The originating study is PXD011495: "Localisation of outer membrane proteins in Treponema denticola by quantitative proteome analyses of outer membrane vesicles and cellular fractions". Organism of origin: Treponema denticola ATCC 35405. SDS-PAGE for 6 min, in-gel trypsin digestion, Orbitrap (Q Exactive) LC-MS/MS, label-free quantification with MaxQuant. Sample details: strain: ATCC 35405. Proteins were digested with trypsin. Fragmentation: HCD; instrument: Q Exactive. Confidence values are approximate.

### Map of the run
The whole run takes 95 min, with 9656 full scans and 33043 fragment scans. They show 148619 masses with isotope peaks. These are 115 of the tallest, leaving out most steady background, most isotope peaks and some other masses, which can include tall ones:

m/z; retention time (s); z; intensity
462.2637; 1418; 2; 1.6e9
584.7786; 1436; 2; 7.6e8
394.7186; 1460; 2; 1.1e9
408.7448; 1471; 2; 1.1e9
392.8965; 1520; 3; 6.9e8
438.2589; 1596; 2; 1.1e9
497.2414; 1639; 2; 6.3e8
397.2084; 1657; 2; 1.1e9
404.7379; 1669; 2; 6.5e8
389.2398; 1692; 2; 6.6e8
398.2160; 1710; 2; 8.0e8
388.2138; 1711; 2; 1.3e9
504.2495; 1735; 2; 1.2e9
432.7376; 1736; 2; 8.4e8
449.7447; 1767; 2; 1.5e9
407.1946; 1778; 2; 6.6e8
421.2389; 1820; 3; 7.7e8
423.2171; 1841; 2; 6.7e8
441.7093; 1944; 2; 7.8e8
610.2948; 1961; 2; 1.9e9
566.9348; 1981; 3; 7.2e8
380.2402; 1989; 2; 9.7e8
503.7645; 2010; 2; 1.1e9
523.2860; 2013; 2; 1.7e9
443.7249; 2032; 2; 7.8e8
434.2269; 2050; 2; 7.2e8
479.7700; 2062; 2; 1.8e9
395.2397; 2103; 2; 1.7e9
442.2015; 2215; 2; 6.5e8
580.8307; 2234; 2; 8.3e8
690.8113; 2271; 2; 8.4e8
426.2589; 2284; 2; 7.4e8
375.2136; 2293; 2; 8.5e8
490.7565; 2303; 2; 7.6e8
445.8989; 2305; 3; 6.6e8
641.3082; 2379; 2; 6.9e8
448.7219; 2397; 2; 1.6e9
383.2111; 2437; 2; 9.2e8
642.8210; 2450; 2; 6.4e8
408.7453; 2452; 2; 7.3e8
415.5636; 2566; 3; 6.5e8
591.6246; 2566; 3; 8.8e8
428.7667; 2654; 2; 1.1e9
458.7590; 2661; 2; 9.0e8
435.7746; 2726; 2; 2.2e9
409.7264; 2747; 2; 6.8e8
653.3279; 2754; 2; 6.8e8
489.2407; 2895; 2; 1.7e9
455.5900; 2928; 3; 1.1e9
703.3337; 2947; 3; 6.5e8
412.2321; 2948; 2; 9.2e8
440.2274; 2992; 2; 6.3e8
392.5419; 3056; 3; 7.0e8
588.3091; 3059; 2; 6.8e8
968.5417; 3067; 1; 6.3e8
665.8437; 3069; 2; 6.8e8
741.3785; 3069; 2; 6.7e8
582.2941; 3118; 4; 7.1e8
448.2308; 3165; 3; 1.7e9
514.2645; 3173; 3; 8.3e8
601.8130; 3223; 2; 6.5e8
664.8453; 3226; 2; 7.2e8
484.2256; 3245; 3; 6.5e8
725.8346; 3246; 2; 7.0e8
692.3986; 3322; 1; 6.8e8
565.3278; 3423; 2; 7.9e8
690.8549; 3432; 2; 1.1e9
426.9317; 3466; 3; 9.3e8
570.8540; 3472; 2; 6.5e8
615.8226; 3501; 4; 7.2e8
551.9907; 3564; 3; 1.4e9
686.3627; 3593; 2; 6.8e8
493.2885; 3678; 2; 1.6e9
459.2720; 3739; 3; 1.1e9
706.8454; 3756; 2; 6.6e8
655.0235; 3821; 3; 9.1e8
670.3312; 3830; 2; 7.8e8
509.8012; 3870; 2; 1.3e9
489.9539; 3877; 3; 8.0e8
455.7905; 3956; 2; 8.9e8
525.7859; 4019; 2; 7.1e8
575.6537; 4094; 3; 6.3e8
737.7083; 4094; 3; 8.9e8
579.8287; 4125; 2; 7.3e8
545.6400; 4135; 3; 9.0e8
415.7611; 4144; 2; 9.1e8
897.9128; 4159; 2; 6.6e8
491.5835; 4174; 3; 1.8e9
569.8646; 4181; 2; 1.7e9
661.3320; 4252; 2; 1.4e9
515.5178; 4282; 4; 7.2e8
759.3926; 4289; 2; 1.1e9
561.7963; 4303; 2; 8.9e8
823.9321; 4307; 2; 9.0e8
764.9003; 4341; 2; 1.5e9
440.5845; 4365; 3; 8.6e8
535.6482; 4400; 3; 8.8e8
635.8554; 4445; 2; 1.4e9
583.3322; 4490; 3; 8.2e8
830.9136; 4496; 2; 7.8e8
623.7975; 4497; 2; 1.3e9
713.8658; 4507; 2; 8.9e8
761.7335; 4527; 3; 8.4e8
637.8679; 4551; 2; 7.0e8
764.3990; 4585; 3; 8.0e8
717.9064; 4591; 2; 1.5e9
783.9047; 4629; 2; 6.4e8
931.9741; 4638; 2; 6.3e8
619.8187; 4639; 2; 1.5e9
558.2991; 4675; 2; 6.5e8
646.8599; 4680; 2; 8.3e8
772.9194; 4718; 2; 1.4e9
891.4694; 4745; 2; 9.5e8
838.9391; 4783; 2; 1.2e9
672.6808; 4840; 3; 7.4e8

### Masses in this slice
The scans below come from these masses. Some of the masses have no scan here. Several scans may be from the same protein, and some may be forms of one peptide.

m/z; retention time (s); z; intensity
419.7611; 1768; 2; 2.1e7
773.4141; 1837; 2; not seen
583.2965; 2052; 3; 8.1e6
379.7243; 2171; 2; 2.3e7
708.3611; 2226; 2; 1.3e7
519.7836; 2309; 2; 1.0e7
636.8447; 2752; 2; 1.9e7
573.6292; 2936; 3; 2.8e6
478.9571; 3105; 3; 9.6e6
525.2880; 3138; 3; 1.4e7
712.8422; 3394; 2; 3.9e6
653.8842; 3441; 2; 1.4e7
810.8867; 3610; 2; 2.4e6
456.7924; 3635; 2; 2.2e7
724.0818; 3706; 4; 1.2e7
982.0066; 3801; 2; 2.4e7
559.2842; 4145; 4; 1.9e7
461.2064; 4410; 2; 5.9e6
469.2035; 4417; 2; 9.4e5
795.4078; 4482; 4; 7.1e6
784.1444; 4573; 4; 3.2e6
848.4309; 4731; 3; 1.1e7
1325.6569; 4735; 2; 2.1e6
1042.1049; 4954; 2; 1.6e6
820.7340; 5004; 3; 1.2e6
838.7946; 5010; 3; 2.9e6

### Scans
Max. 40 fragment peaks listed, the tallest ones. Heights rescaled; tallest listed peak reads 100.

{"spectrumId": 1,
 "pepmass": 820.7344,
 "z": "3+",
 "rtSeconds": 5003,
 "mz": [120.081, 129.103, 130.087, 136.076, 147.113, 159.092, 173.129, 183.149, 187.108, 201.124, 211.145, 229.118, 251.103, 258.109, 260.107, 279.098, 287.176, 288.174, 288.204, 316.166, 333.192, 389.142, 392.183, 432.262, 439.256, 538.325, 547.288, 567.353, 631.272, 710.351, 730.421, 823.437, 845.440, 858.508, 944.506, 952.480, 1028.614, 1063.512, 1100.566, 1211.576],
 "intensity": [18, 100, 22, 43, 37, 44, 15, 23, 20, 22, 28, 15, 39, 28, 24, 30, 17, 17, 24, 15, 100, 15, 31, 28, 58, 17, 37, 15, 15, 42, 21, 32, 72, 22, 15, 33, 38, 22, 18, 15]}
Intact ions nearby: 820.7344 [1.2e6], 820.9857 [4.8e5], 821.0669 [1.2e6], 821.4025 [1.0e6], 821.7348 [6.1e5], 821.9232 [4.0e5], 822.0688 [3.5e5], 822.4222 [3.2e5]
ID: DYKPLLDVSSMMQELYDVWK
Posterior probability: 0.99
Assigned peaks:
y1-H2O: 129.103
y1-NH3: 130.087
imm(Y): 136.076
y1: 147.113
imm(W): 159.092
internal-PL-CO: 183.149
internal-VS: 187.108
internal-LD-CO: 201.124
internal-PL: 211.145
internal-LD: 229.118
a2: 251.103
internal-QE: 258.109
internal-MQ: 260.107
b2: 279.098
y2-NH3: 316.166
y2: 333.192
internal-LYD: 392.183
y3: 432.262
internal-PLLD: 439.256
internal-PLLDV: 538.325
y4: 547.288
y5: 710.351
b6: 730.421
y6: 823.437
b7: 845.440
b8: 944.506
y7: 952.480
y8-NH3: 1063.512
b10-H2O: 1100.566
y9: 1211.576

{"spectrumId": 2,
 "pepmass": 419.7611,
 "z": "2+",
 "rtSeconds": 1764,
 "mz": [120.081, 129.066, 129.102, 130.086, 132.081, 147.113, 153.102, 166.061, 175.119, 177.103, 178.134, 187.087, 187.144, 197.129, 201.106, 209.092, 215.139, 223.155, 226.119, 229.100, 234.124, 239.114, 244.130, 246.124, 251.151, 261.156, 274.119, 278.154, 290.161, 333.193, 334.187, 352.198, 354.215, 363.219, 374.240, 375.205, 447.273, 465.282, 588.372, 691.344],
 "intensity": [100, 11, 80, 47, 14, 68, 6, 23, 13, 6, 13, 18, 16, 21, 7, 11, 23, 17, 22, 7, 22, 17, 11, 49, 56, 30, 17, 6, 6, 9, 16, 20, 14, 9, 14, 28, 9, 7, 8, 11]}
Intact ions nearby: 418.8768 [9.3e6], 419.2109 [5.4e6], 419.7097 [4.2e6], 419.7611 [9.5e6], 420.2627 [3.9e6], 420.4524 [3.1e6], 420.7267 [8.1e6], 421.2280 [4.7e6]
ID: LHTIINK
Posterior probability: 0.99
Assigned peaks:
y1-H2O: 129.102
y1-NH3: 130.086
y1: 147.113
a2: 223.155
y2-NH3: 244.130
b2: 251.151
y2: 261.156
b3-H2O: 334.187
b3: 352.198
y6-H2O++: 354.215
y6++: 363.219
y3: 374.240
b4-H2O: 447.273
b4: 465.282
y5: 588.372

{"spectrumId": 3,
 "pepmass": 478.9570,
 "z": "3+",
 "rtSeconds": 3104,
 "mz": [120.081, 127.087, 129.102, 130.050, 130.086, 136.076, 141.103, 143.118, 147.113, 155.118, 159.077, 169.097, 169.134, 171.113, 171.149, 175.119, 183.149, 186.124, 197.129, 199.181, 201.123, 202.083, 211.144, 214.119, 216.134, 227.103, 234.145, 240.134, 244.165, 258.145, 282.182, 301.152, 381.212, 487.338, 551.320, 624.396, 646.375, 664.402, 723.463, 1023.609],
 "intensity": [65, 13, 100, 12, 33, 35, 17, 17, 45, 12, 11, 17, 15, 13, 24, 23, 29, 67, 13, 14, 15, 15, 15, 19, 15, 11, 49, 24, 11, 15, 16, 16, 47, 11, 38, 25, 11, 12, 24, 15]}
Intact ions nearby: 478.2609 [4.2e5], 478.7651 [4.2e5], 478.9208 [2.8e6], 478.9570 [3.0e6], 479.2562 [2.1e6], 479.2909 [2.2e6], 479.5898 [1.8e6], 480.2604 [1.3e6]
ID: NVVVSNVVHALRK
Posterior probability: 0.99
Assigned peaks:
y1-H2O: 129.102
y1-NH3: 130.086
y1: 147.113
a2: 186.124
b2: 214.119
internal-VSN: 301.152
y4: 487.338
y5: 624.396
y6: 723.463
y9: 1023.609

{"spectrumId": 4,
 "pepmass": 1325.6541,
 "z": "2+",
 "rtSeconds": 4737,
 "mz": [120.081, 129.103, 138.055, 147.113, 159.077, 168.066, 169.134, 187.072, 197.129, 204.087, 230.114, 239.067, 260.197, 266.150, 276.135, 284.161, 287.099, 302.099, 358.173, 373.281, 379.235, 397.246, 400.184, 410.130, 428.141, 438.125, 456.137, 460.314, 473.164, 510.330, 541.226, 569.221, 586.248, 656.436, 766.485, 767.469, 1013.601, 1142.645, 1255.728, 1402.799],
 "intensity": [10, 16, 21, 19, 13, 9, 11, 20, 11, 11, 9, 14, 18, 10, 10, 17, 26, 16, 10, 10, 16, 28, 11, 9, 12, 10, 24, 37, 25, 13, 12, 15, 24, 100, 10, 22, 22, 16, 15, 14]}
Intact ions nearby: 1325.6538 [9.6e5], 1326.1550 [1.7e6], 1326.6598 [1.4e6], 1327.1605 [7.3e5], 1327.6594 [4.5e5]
ID: DADGNIDASNFQFLETQQPVSLIK
Posterior probability: 0.99
Assigned peaks:
imm(F): 120.081
y1-H2O: 129.103
y1: 147.113
a2: 159.077
internal-PV-CO: 169.134
b2: 187.072
internal-PV: 197.129
internal-TQ: 230.114
y2: 260.197
internal-PVS-H2O: 266.150
internal-FQ: 276.135
internal-PVS: 284.161
internal-DGN: 287.099
b3: 302.099
internal-TQQ: 358.173
y3: 373.281
internal-PVSL: 397.246
internal-DGNI: 400.184
b5-NH3: 456.137
y4: 460.314
b5: 473.164
internal-PVSLI: 510.330
b6-NH3: 569.221
b6: 586.248
y6: 656.436
y7-H2O: 766.485
y7-NH3: 767.469
y9: 1013.601
y10: 1142.645
y11: 1255.728
y12: 1402.799

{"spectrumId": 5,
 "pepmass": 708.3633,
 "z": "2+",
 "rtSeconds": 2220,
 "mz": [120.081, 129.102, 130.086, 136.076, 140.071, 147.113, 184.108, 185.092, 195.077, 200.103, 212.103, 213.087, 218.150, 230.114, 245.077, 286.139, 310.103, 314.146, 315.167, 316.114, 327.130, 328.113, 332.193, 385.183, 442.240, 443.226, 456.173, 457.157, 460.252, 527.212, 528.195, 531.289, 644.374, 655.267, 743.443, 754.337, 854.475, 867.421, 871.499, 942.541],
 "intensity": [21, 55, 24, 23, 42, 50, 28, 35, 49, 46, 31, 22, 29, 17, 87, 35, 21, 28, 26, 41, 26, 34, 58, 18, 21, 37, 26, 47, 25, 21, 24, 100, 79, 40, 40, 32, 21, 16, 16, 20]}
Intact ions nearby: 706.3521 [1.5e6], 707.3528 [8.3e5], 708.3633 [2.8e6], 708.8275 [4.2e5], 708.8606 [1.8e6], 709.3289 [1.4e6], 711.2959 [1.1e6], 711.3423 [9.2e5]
ID: QTDEAQVIAQNAK
Posterior probability: 0.99
Assigned peaks:
y1-H2O: 129.102
y1-NH3: 130.086
y1: 147.113
internal-AQ: 200.103
b2-H2O: 212.103
b2-NH3: 213.087
y2: 218.150
b2: 230.114
internal-DE: 245.077
internal-AQN: 314.146
y3-NH3: 315.167
internal-DEA: 316.114
b3-H2O: 327.130
b3-NH3: 328.113
y3: 332.193
internal-AQNA: 385.183
y4-H2O: 442.240
y4-NH3: 443.226
b4-H2O: 456.173
b4-NH3: 457.157
y4: 460.252
b5-H2O: 527.212
b5-NH3: 528.195
y5: 531.289
y6: 644.374
b6-H2O: 655.267
y7: 743.443
b7-H2O: 754.337
y8-NH3: 854.475
b8-H2O: 867.421
y8: 871.499
y9: 942.541

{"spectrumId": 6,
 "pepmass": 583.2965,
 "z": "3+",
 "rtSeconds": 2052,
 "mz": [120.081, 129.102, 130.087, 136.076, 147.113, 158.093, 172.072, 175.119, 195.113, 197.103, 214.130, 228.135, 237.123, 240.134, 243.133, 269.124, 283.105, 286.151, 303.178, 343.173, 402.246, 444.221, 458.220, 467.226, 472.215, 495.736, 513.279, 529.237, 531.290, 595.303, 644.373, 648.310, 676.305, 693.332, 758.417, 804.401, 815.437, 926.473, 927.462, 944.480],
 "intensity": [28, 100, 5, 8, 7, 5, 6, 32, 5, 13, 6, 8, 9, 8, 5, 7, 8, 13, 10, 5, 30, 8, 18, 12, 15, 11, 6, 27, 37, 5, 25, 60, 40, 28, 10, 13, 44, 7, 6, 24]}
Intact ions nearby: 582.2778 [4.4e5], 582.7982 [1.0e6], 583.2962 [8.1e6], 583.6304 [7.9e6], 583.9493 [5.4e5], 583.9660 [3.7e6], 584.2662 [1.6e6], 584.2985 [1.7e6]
ID: GREEGFKEGNLEVQR
Posterior probability: 0.99
Assigned peaks:
imm(F): 120.081
y1-NH3: 158.093
internal-GN: 172.072
y1: 175.119
b2-NH3: 197.103
b2: 214.130
internal-NL: 228.135
internal-LE: 243.133
y2-NH3: 286.151
y2: 303.178
b3: 343.173
y3: 402.246
a4: 444.221
b8-H2O++: 458.220
b8++: 467.226
b4: 472.215
b9++: 495.736
y4-H2O: 513.279
b5: 529.237
y4: 531.290
y5: 644.373
a6: 648.310
b6: 676.305
y6: 758.417
b7: 804.401
y7: 815.437
y8-H2O: 926.473
y8-NH3: 927.462
y8: 944.480

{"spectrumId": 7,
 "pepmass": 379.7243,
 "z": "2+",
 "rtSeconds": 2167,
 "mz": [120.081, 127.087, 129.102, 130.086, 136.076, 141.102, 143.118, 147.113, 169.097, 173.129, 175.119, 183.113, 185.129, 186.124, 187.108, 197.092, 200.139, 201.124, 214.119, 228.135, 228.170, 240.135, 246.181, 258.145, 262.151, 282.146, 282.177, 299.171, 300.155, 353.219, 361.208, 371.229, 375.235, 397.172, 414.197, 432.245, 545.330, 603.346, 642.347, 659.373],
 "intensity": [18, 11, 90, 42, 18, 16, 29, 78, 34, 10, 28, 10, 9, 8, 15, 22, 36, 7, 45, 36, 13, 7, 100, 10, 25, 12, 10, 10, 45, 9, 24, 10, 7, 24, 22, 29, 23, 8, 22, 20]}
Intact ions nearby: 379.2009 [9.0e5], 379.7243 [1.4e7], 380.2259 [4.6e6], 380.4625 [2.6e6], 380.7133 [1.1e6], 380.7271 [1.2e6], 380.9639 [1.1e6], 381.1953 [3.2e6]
ID: VNLADVK
Posterior probability: 0.99
Assigned peaks:
y1-H2O: 129.102
y1-NH3: 130.086
y1: 147.113
internal-LA: 185.129
a2: 186.124
b2-NH3: 197.092
internal-NL-CO: 200.139
b2: 214.119
internal-NL: 228.135
y2-H2O: 228.170
y2: 246.181
internal-NLA: 299.171
internal-LAD: 300.155
y3: 361.208
internal-NLAD: 414.197
y4: 432.245
y5: 545.330
y6-NH3: 642.347
y6: 659.373

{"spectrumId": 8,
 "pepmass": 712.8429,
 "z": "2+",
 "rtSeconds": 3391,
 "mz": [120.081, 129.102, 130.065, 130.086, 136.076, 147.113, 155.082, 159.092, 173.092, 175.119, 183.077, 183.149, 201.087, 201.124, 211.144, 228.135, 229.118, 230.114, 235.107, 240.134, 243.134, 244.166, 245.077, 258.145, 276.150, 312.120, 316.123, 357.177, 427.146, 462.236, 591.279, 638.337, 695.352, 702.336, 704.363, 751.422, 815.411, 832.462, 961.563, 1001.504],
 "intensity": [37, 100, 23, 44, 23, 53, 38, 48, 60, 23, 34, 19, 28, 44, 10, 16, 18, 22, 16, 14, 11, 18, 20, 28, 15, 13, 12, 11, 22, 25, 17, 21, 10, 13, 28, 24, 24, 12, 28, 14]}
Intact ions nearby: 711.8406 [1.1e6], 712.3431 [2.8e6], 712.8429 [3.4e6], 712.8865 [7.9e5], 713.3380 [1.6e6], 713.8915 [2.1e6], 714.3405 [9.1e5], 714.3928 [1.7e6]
ID: EAEDFKLEWEK selected as M+1
Posterior probability: 0.99
Assigned peaks:
imm(F): 120.081
y1-H2O: 129.102
y1-NH3: 130.086
y1: 147.113
imm(W): 159.092
a2: 173.092
b2-H2O: 183.077
b2: 201.087
internal-LE: 243.134
internal-ED: 245.077
y2-H2O: 258.145
b3-H2O: 312.120
b4-H2O: 427.146
y3: 462.236
y4: 591.279
y5: 704.363
y6: 832.462

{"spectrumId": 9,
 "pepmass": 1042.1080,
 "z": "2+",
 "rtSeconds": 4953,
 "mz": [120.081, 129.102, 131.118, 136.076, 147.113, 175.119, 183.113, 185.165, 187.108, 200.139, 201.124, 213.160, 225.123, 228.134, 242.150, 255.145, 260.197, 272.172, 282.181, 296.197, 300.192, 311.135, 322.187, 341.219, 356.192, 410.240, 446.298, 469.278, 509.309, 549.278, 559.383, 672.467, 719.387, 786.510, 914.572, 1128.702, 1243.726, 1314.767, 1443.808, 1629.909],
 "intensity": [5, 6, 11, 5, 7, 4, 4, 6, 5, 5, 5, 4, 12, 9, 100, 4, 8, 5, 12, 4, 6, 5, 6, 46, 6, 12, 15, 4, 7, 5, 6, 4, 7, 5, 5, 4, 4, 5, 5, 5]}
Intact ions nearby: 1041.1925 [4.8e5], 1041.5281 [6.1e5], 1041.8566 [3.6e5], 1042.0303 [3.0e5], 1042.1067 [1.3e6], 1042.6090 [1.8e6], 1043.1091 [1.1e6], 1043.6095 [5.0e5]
ID: IQVISVEADTIQNLISVLK
Posterior probability: 0.99
Assigned peaks:
y1-H2O: 129.102
y1: 147.113
internal-IS-H2O: 183.113
internal-VI-CO: 185.165
internal-SV: 187.108
internal-QV-CO: 200.139
internal-IS: 201.124
internal-VI: 213.160
b2-NH3: 225.123
internal-QV: 228.134
b2: 242.150
y2: 260.197
internal-VIS-H2O: 282.181
internal-VIS: 300.192
b3: 341.219
internal-IQN: 356.192
y4: 446.298
internal-IQNL: 469.278
y5: 559.383
y6: 672.467
y7: 786.510
y8: 914.572
y10: 1128.702
y11: 1243.726
y12: 1314.767
y13: 1443.808
y15: 1629.909

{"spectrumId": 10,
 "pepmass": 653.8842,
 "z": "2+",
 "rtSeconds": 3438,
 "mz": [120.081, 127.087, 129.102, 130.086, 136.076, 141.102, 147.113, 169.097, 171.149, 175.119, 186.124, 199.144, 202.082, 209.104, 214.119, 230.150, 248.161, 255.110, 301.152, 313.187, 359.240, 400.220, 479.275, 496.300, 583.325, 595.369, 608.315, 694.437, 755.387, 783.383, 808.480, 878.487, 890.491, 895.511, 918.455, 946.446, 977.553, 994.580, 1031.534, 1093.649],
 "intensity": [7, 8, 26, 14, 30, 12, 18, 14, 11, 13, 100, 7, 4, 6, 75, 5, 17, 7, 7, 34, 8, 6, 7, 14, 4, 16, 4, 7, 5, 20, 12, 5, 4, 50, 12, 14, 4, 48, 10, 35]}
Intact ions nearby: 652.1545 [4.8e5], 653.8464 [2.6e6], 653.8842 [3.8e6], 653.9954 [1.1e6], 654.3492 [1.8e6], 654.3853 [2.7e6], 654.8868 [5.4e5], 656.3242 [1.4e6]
Against scan 3, the neutral mass is about 128.10 Da lighter. Shared peaks include that scan's b2. Shifted by that mass: that scan's y4 to 359.240 (y3 here), y5 to 496.300 (y4 here), y6 to 595.369 (y5 here), y9 to 895.511 (y8 here).
ID: NVVVSNVVHALR
Posterior probability: 0.99
Assigned peaks:
internal-VV-CO: 171.149
y1: 175.119
a2: 186.124
internal-VV: 199.144
internal-SN: 202.082
internal-HA: 209.104
b2: 214.119
internal-VSN: 301.152
b3: 313.187
y3: 359.240
internal-VVSN: 400.220
y4-NH3: 479.275
y4: 496.300
y5: 595.369
y6: 694.437
y7: 808.480
y8-NH3: 878.487
y8: 895.511
y9-NH3: 977.553
y9: 994.580
y10: 1093.649

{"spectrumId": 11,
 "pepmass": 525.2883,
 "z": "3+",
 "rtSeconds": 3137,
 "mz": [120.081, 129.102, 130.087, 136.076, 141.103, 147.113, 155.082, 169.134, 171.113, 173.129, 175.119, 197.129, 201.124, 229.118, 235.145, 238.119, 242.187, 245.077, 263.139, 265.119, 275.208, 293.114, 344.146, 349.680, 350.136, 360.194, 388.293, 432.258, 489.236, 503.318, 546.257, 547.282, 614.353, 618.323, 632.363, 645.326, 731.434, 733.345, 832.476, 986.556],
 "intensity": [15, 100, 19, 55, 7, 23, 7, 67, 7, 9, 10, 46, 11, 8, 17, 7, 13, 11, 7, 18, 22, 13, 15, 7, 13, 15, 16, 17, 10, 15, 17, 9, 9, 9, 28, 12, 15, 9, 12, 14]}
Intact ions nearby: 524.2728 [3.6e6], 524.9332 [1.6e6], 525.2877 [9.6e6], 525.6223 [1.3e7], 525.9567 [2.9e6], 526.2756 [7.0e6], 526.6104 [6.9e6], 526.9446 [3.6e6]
ID: VPVYEGPTVEDLKK
Posterior probability: 0.99
Assigned peaks:
y1-H2O: 129.102
y1-NH3: 130.087
imm(Y): 136.076
y1: 147.113
internal-GP: 155.082
a2: 169.134
internal-TV-CO: 173.129
b2: 197.129
internal-TV: 201.124
internal-VE: 229.118
internal-VY-CO: 235.145
internal-LK: 242.187
internal-ED: 245.077
internal-VY: 263.139
internal-YE-CO: 265.119
y2: 275.208
internal-YE: 293.114
internal-VED: 344.146
internal-YEG: 350.136
internal-PVY: 360.194
y3: 388.293
internal-PVYE: 489.236
y4: 503.318
internal-PVYEG: 546.257
y5-H2O: 614.353
y5: 632.363
b6: 645.326
y6: 731.434
y7: 832.476
y9: 986.556

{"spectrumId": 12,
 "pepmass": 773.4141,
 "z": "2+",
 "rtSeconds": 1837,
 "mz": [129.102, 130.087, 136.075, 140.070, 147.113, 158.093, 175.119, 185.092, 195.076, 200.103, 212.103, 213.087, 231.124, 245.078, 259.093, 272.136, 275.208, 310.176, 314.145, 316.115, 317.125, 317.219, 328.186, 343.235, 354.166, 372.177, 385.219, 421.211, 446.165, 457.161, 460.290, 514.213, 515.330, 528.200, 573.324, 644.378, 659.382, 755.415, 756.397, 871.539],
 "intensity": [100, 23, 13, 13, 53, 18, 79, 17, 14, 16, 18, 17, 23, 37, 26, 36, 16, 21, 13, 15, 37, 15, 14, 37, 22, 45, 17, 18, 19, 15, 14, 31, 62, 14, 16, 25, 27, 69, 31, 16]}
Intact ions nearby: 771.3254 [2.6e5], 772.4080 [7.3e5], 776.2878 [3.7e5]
ID: QTDEAQVIAQNAKK selected as M+2
Posterior probability: 0.90
Assigned peaks:
y1-H2O: 129.102
y1-NH3: 130.087
y1: 147.113
b2-H2O: 212.103
b2-NH3: 213.087
y2: 275.208
b4-NH3: 457.161
y4: 460.290
b5-NH3: 528.200
y6: 659.382
y8: 871.539

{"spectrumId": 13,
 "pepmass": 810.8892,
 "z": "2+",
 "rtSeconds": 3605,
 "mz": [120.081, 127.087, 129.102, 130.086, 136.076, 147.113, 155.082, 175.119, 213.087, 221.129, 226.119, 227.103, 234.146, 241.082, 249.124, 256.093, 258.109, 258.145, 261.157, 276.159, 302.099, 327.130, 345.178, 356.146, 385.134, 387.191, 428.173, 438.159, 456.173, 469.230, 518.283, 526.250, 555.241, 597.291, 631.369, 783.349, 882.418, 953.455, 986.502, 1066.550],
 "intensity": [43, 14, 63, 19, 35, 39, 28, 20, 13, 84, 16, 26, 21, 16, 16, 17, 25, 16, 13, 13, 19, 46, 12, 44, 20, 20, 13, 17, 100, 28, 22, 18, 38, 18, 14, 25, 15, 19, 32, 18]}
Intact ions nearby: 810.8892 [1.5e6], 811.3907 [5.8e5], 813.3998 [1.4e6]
ID: TFQEEPEEIIEEK
Posterior probability: 0.99
Assigned peaks:
imm(F): 120.081
y1-H2O: 129.102
y1-NH3: 130.086
y1: 147.113
a2: 221.129
b2: 249.124
y2-H2O: 258.145
y2: 276.159
internal-EEP: 356.146
y3-H2O: 387.191
internal-PEEI: 469.230
y4: 518.283
y5: 631.369
y8: 986.502

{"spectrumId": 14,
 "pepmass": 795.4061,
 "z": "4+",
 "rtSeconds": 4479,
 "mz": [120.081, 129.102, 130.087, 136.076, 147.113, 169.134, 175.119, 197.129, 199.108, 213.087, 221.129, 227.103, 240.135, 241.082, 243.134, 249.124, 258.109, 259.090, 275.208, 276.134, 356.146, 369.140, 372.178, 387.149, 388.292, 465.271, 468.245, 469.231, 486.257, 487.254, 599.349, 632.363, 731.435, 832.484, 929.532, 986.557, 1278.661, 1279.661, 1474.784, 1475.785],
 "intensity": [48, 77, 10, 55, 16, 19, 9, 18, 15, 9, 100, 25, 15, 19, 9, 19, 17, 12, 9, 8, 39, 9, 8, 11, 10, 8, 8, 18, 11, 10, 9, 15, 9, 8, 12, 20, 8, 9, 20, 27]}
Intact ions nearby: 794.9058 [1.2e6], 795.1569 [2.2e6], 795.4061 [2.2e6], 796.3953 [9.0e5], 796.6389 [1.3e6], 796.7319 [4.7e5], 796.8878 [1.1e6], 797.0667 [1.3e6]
ID: TFQEEPEEIIEEKVPVYEGPTVEDLKK selected as M+3
Posterior probability: 0.90
Assigned peaks:
imm(F): 120.081
y1-H2O: 129.102
y1-NH3: 130.087
imm(Y): 136.076
y1: 147.113
internal-VP-CO: 169.134
internal-VP: 197.129
internal-PT: 199.108
a2: 221.129
internal-EP: 227.103
internal-EI: 243.134
b2: 249.124
internal-QE: 258.109
y2: 275.208
internal-FQ: 276.134
internal-EEP: 356.146
internal-QEE-H2O: 369.140
internal-EEI: 372.178
internal-QEE: 387.149
y3: 388.292
y8++: 465.271
internal-PEEI: 469.231
internal-EEKV: 486.257
y5: 632.363
y6: 731.435
y7: 832.484
y8: 929.532
y9: 986.557
y11: 1278.661
y11 isotope: 1279.661
y13: 1474.784
y13 isotope: 1475.785

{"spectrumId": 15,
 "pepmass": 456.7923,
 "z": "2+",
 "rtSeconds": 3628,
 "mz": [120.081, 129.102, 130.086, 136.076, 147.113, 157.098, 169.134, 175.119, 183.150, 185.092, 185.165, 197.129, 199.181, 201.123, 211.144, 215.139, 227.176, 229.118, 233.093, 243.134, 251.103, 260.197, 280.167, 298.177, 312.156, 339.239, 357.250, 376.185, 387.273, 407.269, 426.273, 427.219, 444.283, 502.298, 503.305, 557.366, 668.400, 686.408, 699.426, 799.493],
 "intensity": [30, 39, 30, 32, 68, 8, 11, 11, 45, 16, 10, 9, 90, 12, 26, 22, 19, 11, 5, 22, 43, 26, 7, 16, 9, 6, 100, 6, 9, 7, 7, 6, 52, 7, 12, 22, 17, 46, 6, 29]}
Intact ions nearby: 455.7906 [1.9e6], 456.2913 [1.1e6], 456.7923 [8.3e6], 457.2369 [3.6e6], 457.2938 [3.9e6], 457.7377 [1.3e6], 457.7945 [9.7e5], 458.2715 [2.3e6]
ID: ILEISPIK
Posterior probability: 0.99
Assigned peaks:
y1-H2O: 129.102
y1-NH3: 130.086
y1: 147.113
internal-SP-CO: 157.098
internal-PI-CO: 183.150
internal-SP: 185.092
a2: 199.181
internal-IS: 201.123
internal-PI: 211.144
internal-LE-CO: 215.139
b2: 227.176
internal-LE: 243.134
y2: 260.197
internal-ISP-H2O: 280.167
internal-ISP: 298.177
y3-H2O: 339.239
y3: 357.250
y4-H2O: 426.273
internal-EISP: 427.219
y4: 444.283
y5: 557.366
y6-H2O: 668.400
y6: 686.408
y7: 799.493

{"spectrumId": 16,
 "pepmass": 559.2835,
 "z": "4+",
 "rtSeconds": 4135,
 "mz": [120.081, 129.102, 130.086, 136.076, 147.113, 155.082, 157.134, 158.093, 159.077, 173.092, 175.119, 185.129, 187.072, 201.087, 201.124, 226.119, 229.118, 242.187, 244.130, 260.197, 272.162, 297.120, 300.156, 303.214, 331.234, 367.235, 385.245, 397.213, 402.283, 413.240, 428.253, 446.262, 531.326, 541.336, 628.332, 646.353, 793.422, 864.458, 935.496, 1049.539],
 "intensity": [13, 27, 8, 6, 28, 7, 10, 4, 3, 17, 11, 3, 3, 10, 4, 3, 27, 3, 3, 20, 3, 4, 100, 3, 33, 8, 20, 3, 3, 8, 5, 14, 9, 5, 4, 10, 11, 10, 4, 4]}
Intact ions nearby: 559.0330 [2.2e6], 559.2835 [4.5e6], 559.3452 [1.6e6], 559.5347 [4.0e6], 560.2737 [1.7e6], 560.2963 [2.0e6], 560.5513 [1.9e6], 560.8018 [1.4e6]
ID: AEADKIIEDAQNAAFDEVKR selected as M+1
Posterior probability: 0.98
Assigned peaks:
imm(F): 120.081
y1-NH3: 158.093
a2: 173.092
y1: 175.119
b2: 201.087
a3: 244.130
y2: 303.214
y6++: 397.213
y3: 402.283
internal-ADKI: 428.253
y4: 531.326
b6: 628.332
y5: 646.353
y6: 793.422
y7: 864.458
y8: 935.496
y9: 1049.539

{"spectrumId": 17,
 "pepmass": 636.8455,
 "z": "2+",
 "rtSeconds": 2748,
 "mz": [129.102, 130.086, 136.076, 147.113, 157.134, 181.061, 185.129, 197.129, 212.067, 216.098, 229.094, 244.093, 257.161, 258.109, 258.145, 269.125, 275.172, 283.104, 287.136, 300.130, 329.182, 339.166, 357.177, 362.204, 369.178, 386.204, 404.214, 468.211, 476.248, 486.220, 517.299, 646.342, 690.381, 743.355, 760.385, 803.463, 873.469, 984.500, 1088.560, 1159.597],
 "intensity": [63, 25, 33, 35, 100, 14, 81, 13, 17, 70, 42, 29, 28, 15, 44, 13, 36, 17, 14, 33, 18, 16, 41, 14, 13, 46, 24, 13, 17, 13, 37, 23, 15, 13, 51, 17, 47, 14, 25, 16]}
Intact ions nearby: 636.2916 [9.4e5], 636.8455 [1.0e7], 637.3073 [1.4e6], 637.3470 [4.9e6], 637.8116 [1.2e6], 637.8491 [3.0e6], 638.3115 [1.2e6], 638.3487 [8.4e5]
ID: IASQLNELEQK
Posterior probability: 0.99
Assigned peaks:
y1-H2O: 129.102
y1-NH3: 130.086
y1: 147.113
a2: 157.134
b2: 185.129
internal-SQ: 216.098
internal-NE: 244.093
y2-H2O: 257.161
internal-EQ: 258.109
y2-NH3: 258.145
internal-ASQ-H2O: 269.125
y2: 275.172
internal-ASQ: 287.136
internal-SQL: 329.182
internal-LNE-H2O: 339.166
internal-LNE: 357.177
y3-H2O: 386.204
y3: 404.214
internal-NELE: 486.220
y4: 517.299
y5: 646.342
y6-NH3: 743.355
y6: 760.385
y7: 873.469
y8-NH3: 984.500
y9: 1088.560
y10: 1159.597

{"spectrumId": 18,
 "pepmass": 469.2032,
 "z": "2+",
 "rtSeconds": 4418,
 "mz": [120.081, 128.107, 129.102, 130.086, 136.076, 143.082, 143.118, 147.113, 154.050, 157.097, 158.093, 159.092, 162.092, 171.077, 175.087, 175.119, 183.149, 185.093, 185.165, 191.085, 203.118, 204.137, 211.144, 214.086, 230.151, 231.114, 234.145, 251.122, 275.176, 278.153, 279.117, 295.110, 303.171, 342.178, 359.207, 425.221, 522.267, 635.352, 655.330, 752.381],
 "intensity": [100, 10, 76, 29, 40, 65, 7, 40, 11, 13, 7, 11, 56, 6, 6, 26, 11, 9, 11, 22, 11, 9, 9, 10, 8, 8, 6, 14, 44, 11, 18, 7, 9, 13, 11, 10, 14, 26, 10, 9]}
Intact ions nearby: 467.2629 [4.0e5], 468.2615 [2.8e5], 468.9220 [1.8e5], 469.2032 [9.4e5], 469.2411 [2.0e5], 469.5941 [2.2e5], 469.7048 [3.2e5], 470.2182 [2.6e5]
ID: SMFM[Oxidation]FMK
Posterior probability: 0.80
Runners-up: SM[Oxidation]FMFMK (confidence 0.10)
The doubt is over which residue is modified.
Assigned peaks under the best match:
imm(F): 120.081
y1-H2O: 129.102
y1-NH3: 130.086
y1: 147.113
a2: 191.085
y2: 278.153
y3: 425.221
y5-CH4SO: 655.330

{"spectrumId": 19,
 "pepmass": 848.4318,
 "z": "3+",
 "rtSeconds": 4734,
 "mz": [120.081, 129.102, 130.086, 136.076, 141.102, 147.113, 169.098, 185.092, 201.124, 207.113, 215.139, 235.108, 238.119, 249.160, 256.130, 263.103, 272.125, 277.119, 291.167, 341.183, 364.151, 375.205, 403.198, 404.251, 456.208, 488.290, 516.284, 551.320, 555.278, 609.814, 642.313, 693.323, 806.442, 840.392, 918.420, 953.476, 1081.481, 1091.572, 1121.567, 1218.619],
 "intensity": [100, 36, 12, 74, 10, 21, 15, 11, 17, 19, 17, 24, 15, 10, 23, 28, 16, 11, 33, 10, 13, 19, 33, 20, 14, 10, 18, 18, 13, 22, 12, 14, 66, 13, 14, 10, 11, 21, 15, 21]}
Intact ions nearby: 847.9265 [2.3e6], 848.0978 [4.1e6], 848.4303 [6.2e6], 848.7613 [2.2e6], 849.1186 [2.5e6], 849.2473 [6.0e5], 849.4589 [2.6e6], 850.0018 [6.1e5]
ID: no peptide assigned

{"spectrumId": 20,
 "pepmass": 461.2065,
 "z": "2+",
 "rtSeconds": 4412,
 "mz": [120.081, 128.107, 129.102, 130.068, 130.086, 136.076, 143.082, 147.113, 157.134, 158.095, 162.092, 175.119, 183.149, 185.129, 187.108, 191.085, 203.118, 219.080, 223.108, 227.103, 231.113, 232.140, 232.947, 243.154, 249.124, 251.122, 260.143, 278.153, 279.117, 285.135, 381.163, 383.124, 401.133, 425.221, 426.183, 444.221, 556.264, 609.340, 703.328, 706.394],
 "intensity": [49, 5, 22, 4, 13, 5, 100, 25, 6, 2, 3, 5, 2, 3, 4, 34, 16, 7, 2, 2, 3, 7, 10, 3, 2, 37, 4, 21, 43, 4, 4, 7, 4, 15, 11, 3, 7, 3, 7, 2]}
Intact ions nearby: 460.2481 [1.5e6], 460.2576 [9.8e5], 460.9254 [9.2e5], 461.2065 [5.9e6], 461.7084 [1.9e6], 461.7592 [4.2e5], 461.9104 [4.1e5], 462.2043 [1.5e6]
ID: SMFMFMK
Posterior probability: 0.99
Assigned peaks:
imm(F): 120.081
y1-H2O: 129.102
y1-NH3: 130.086
y1: 147.113
a2: 191.085
b2: 219.080
y2-H2O: 260.143
y2: 278.153
y3: 425.221
internal-FMF: 426.183
y4: 556.264
y5: 703.328

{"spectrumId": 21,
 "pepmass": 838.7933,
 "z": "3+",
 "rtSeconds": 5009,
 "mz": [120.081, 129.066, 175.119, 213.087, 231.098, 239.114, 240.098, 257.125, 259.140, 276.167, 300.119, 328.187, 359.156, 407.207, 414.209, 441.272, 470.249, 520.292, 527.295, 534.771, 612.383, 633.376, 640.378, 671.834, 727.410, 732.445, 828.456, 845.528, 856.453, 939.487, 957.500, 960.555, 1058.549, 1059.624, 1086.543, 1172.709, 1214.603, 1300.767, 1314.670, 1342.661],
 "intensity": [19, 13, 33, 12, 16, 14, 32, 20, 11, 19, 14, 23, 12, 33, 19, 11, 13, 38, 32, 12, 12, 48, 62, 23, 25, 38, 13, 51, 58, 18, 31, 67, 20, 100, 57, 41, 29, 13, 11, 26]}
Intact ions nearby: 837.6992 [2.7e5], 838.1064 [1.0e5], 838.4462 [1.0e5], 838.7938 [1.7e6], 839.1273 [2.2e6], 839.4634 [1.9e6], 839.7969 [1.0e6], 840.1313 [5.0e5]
ID: RQEILSETEQQIVDLVLLMTR
Posterior probability: 0.99
Assigned peaks:
y1: 175.119
internal-ET-H2O: 213.087
internal-ET: 231.098
internal-QQ: 257.125
y2-NH3: 259.140
y2: 276.167
internal-IVD: 328.187
internal-TEQ: 359.156
y3: 407.207
b3: 414.209
internal-IVDL: 441.272
b8-H2O++: 470.249
y4: 520.292
b4: 527.295
b9-H2O++: 534.771
a5: 612.383
y5: 633.376
b5: 640.378
b11++: 671.834
b6: 727.410
y6: 732.445
a7: 828.456
y7: 845.528
b7: 856.453
b8-H2O: 939.487
b8: 957.500
y8: 960.555
a9: 1058.549
y9: 1059.624
b9: 1086.543
y10: 1172.709
b10: 1214.603
y11: 1300.767
a11: 1314.670
b11: 1342.661

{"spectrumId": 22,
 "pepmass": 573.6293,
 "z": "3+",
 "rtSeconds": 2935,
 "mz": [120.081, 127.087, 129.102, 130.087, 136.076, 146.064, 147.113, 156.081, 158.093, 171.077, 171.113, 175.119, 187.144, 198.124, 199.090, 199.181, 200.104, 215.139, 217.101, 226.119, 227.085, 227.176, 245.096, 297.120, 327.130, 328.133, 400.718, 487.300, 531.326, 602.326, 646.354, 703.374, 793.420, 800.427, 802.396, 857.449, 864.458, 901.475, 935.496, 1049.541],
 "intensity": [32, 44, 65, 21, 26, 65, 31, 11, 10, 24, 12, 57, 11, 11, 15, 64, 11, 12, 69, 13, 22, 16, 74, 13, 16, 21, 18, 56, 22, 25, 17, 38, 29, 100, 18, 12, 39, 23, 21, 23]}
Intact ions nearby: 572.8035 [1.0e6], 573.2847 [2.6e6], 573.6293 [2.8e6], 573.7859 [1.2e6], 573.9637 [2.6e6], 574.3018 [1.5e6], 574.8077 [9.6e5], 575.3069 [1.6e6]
ID: IIEDAQNAAFDEVKR
Posterior probability: 0.99
Assigned peaks:
imm(F): 120.081
y1-NH3: 158.093
y1: 175.119
a2: 199.181
b2: 227.176
y4: 531.326
y5: 646.354
y6: 793.420
y7: 864.458
y8: 935.496
y9: 1049.541

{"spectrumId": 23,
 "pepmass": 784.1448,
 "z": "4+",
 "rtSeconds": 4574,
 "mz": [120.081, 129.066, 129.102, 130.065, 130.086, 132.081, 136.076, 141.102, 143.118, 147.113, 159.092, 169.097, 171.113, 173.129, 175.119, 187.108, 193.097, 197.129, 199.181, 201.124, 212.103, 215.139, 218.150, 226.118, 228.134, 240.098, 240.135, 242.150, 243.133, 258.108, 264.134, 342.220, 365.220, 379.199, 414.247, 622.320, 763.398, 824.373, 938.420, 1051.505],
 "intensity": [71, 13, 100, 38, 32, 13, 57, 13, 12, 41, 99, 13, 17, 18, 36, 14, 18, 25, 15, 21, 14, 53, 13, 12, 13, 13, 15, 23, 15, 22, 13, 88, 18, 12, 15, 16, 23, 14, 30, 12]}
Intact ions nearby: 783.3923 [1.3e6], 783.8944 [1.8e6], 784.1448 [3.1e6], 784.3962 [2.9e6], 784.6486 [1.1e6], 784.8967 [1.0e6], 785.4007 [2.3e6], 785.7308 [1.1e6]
ID: KIEKDPNNSILGTDWLQEINSDEQFAK selected as M+1
Posterior probability: 0.90
Assigned peaks:
imm(F): 120.081
y1-H2O: 129.102
y1-NH3: 130.086
y1: 147.113
imm(W): 159.092
y2-NH3: 201.124
y2: 218.150
y3: 365.220
y5: 622.320
b14++: 763.398
y7: 824.373
y8: 938.420
y9: 1051.505

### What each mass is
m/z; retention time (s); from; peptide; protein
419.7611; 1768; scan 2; LHTIINK; Flagellar assembly protein FliH (Q73ND8)
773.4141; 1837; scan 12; QTDEAQVIAQNAKK selected as M+2; Flagellar assembly protein FliH (Q73ND8)
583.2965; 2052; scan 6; GREEGFKEGNLEVQR; Flagellar assembly protein FliH (Q73ND8)
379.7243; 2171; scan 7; VNLADVK; Flagellar assembly protein FliH (Q73ND8)
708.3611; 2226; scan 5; QTDEAQVIAQNAK; Flagellar assembly protein FliH (Q73ND8)
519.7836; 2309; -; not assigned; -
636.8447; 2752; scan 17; IASQLNELEQK; Flagellar assembly protein FliH (Q73ND8)
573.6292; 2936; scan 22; IIEDAQNAAFDEVKR; Flagellar assembly protein FliH (Q73ND8)
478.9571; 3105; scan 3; NVVVSNVVHALRK; Flagellar assembly protein FliH (Q73ND8)
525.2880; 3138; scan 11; VPVYEGPTVEDLKK; Flagellar assembly protein FliH (Q73ND8)
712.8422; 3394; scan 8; EAEDFKLEWEK selected as M+1; Flagellar assembly protein FliH (Q73ND8)
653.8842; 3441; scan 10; NVVVSNVVHALR; Flagellar assembly protein FliH (Q73ND8)
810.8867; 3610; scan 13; TFQEEPEEIIEEK; Flagellar assembly protein FliH (Q73ND8)
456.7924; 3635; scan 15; ILEISPIK; Flagellar assembly protein FliH (Q73ND8)
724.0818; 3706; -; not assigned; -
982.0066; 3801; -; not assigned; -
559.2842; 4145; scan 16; AEADKIIEDAQNAAFDEVKR selected as M+1; Flagellar assembly protein FliH (Q73ND8)
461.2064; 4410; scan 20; SMFMFMK; Membrane protein, putative (Q73PI4)
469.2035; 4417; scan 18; SMFM[Oxidation]FMK (site uncertain); Membrane protein, putative (Q73PI4)
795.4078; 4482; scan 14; TFQEEPEEIIEEKVPVYEGPTVEDLKK selected as M+3; Flagellar assembly protein FliH (Q73ND8)
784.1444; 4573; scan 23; KIEKDPNNSILGTDWLQEINSDEQFAK selected as M+1; Membrane protein, putative (Q73PI4)
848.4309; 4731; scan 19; not assigned; -
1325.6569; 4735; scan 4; DADGNIDASNFQFLETQQPVSLIK; Membrane protein, putative (Q73PI4)
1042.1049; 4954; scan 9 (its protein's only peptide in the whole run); IQVISVEADTIQNLISVLK; Uncharacterized protein (Q73LB0) (rests on one peptide)
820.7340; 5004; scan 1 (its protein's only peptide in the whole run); DYKPLLDVSSMMQELYDVWK; fliS (rests on one peptide)
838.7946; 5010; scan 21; RQEILSETEQQIVDLVLLMTR; Flagellar assembly protein FliH (Q73ND8)

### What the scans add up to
- Scans 2, 3, 5, 6, 7, 8, 10, 11, 12, 13, 14, 15, 16, 17, 21 and 22: 16 peptides of Flagellar assembly protein FliH (TDE_1217, Q73ND8). These scans cover residues 26-63, 74-107, 146-160, 165-171, 176-196, 208-220, 231-237 and 282-300 of its 308 residues.
- Scans 4, 18, 20 and 23: 3 peptides of Membrane protein, putative (TDE_0815, Q73PI4). These scans cover residues 40-70 and 217-243 of its 462 residues.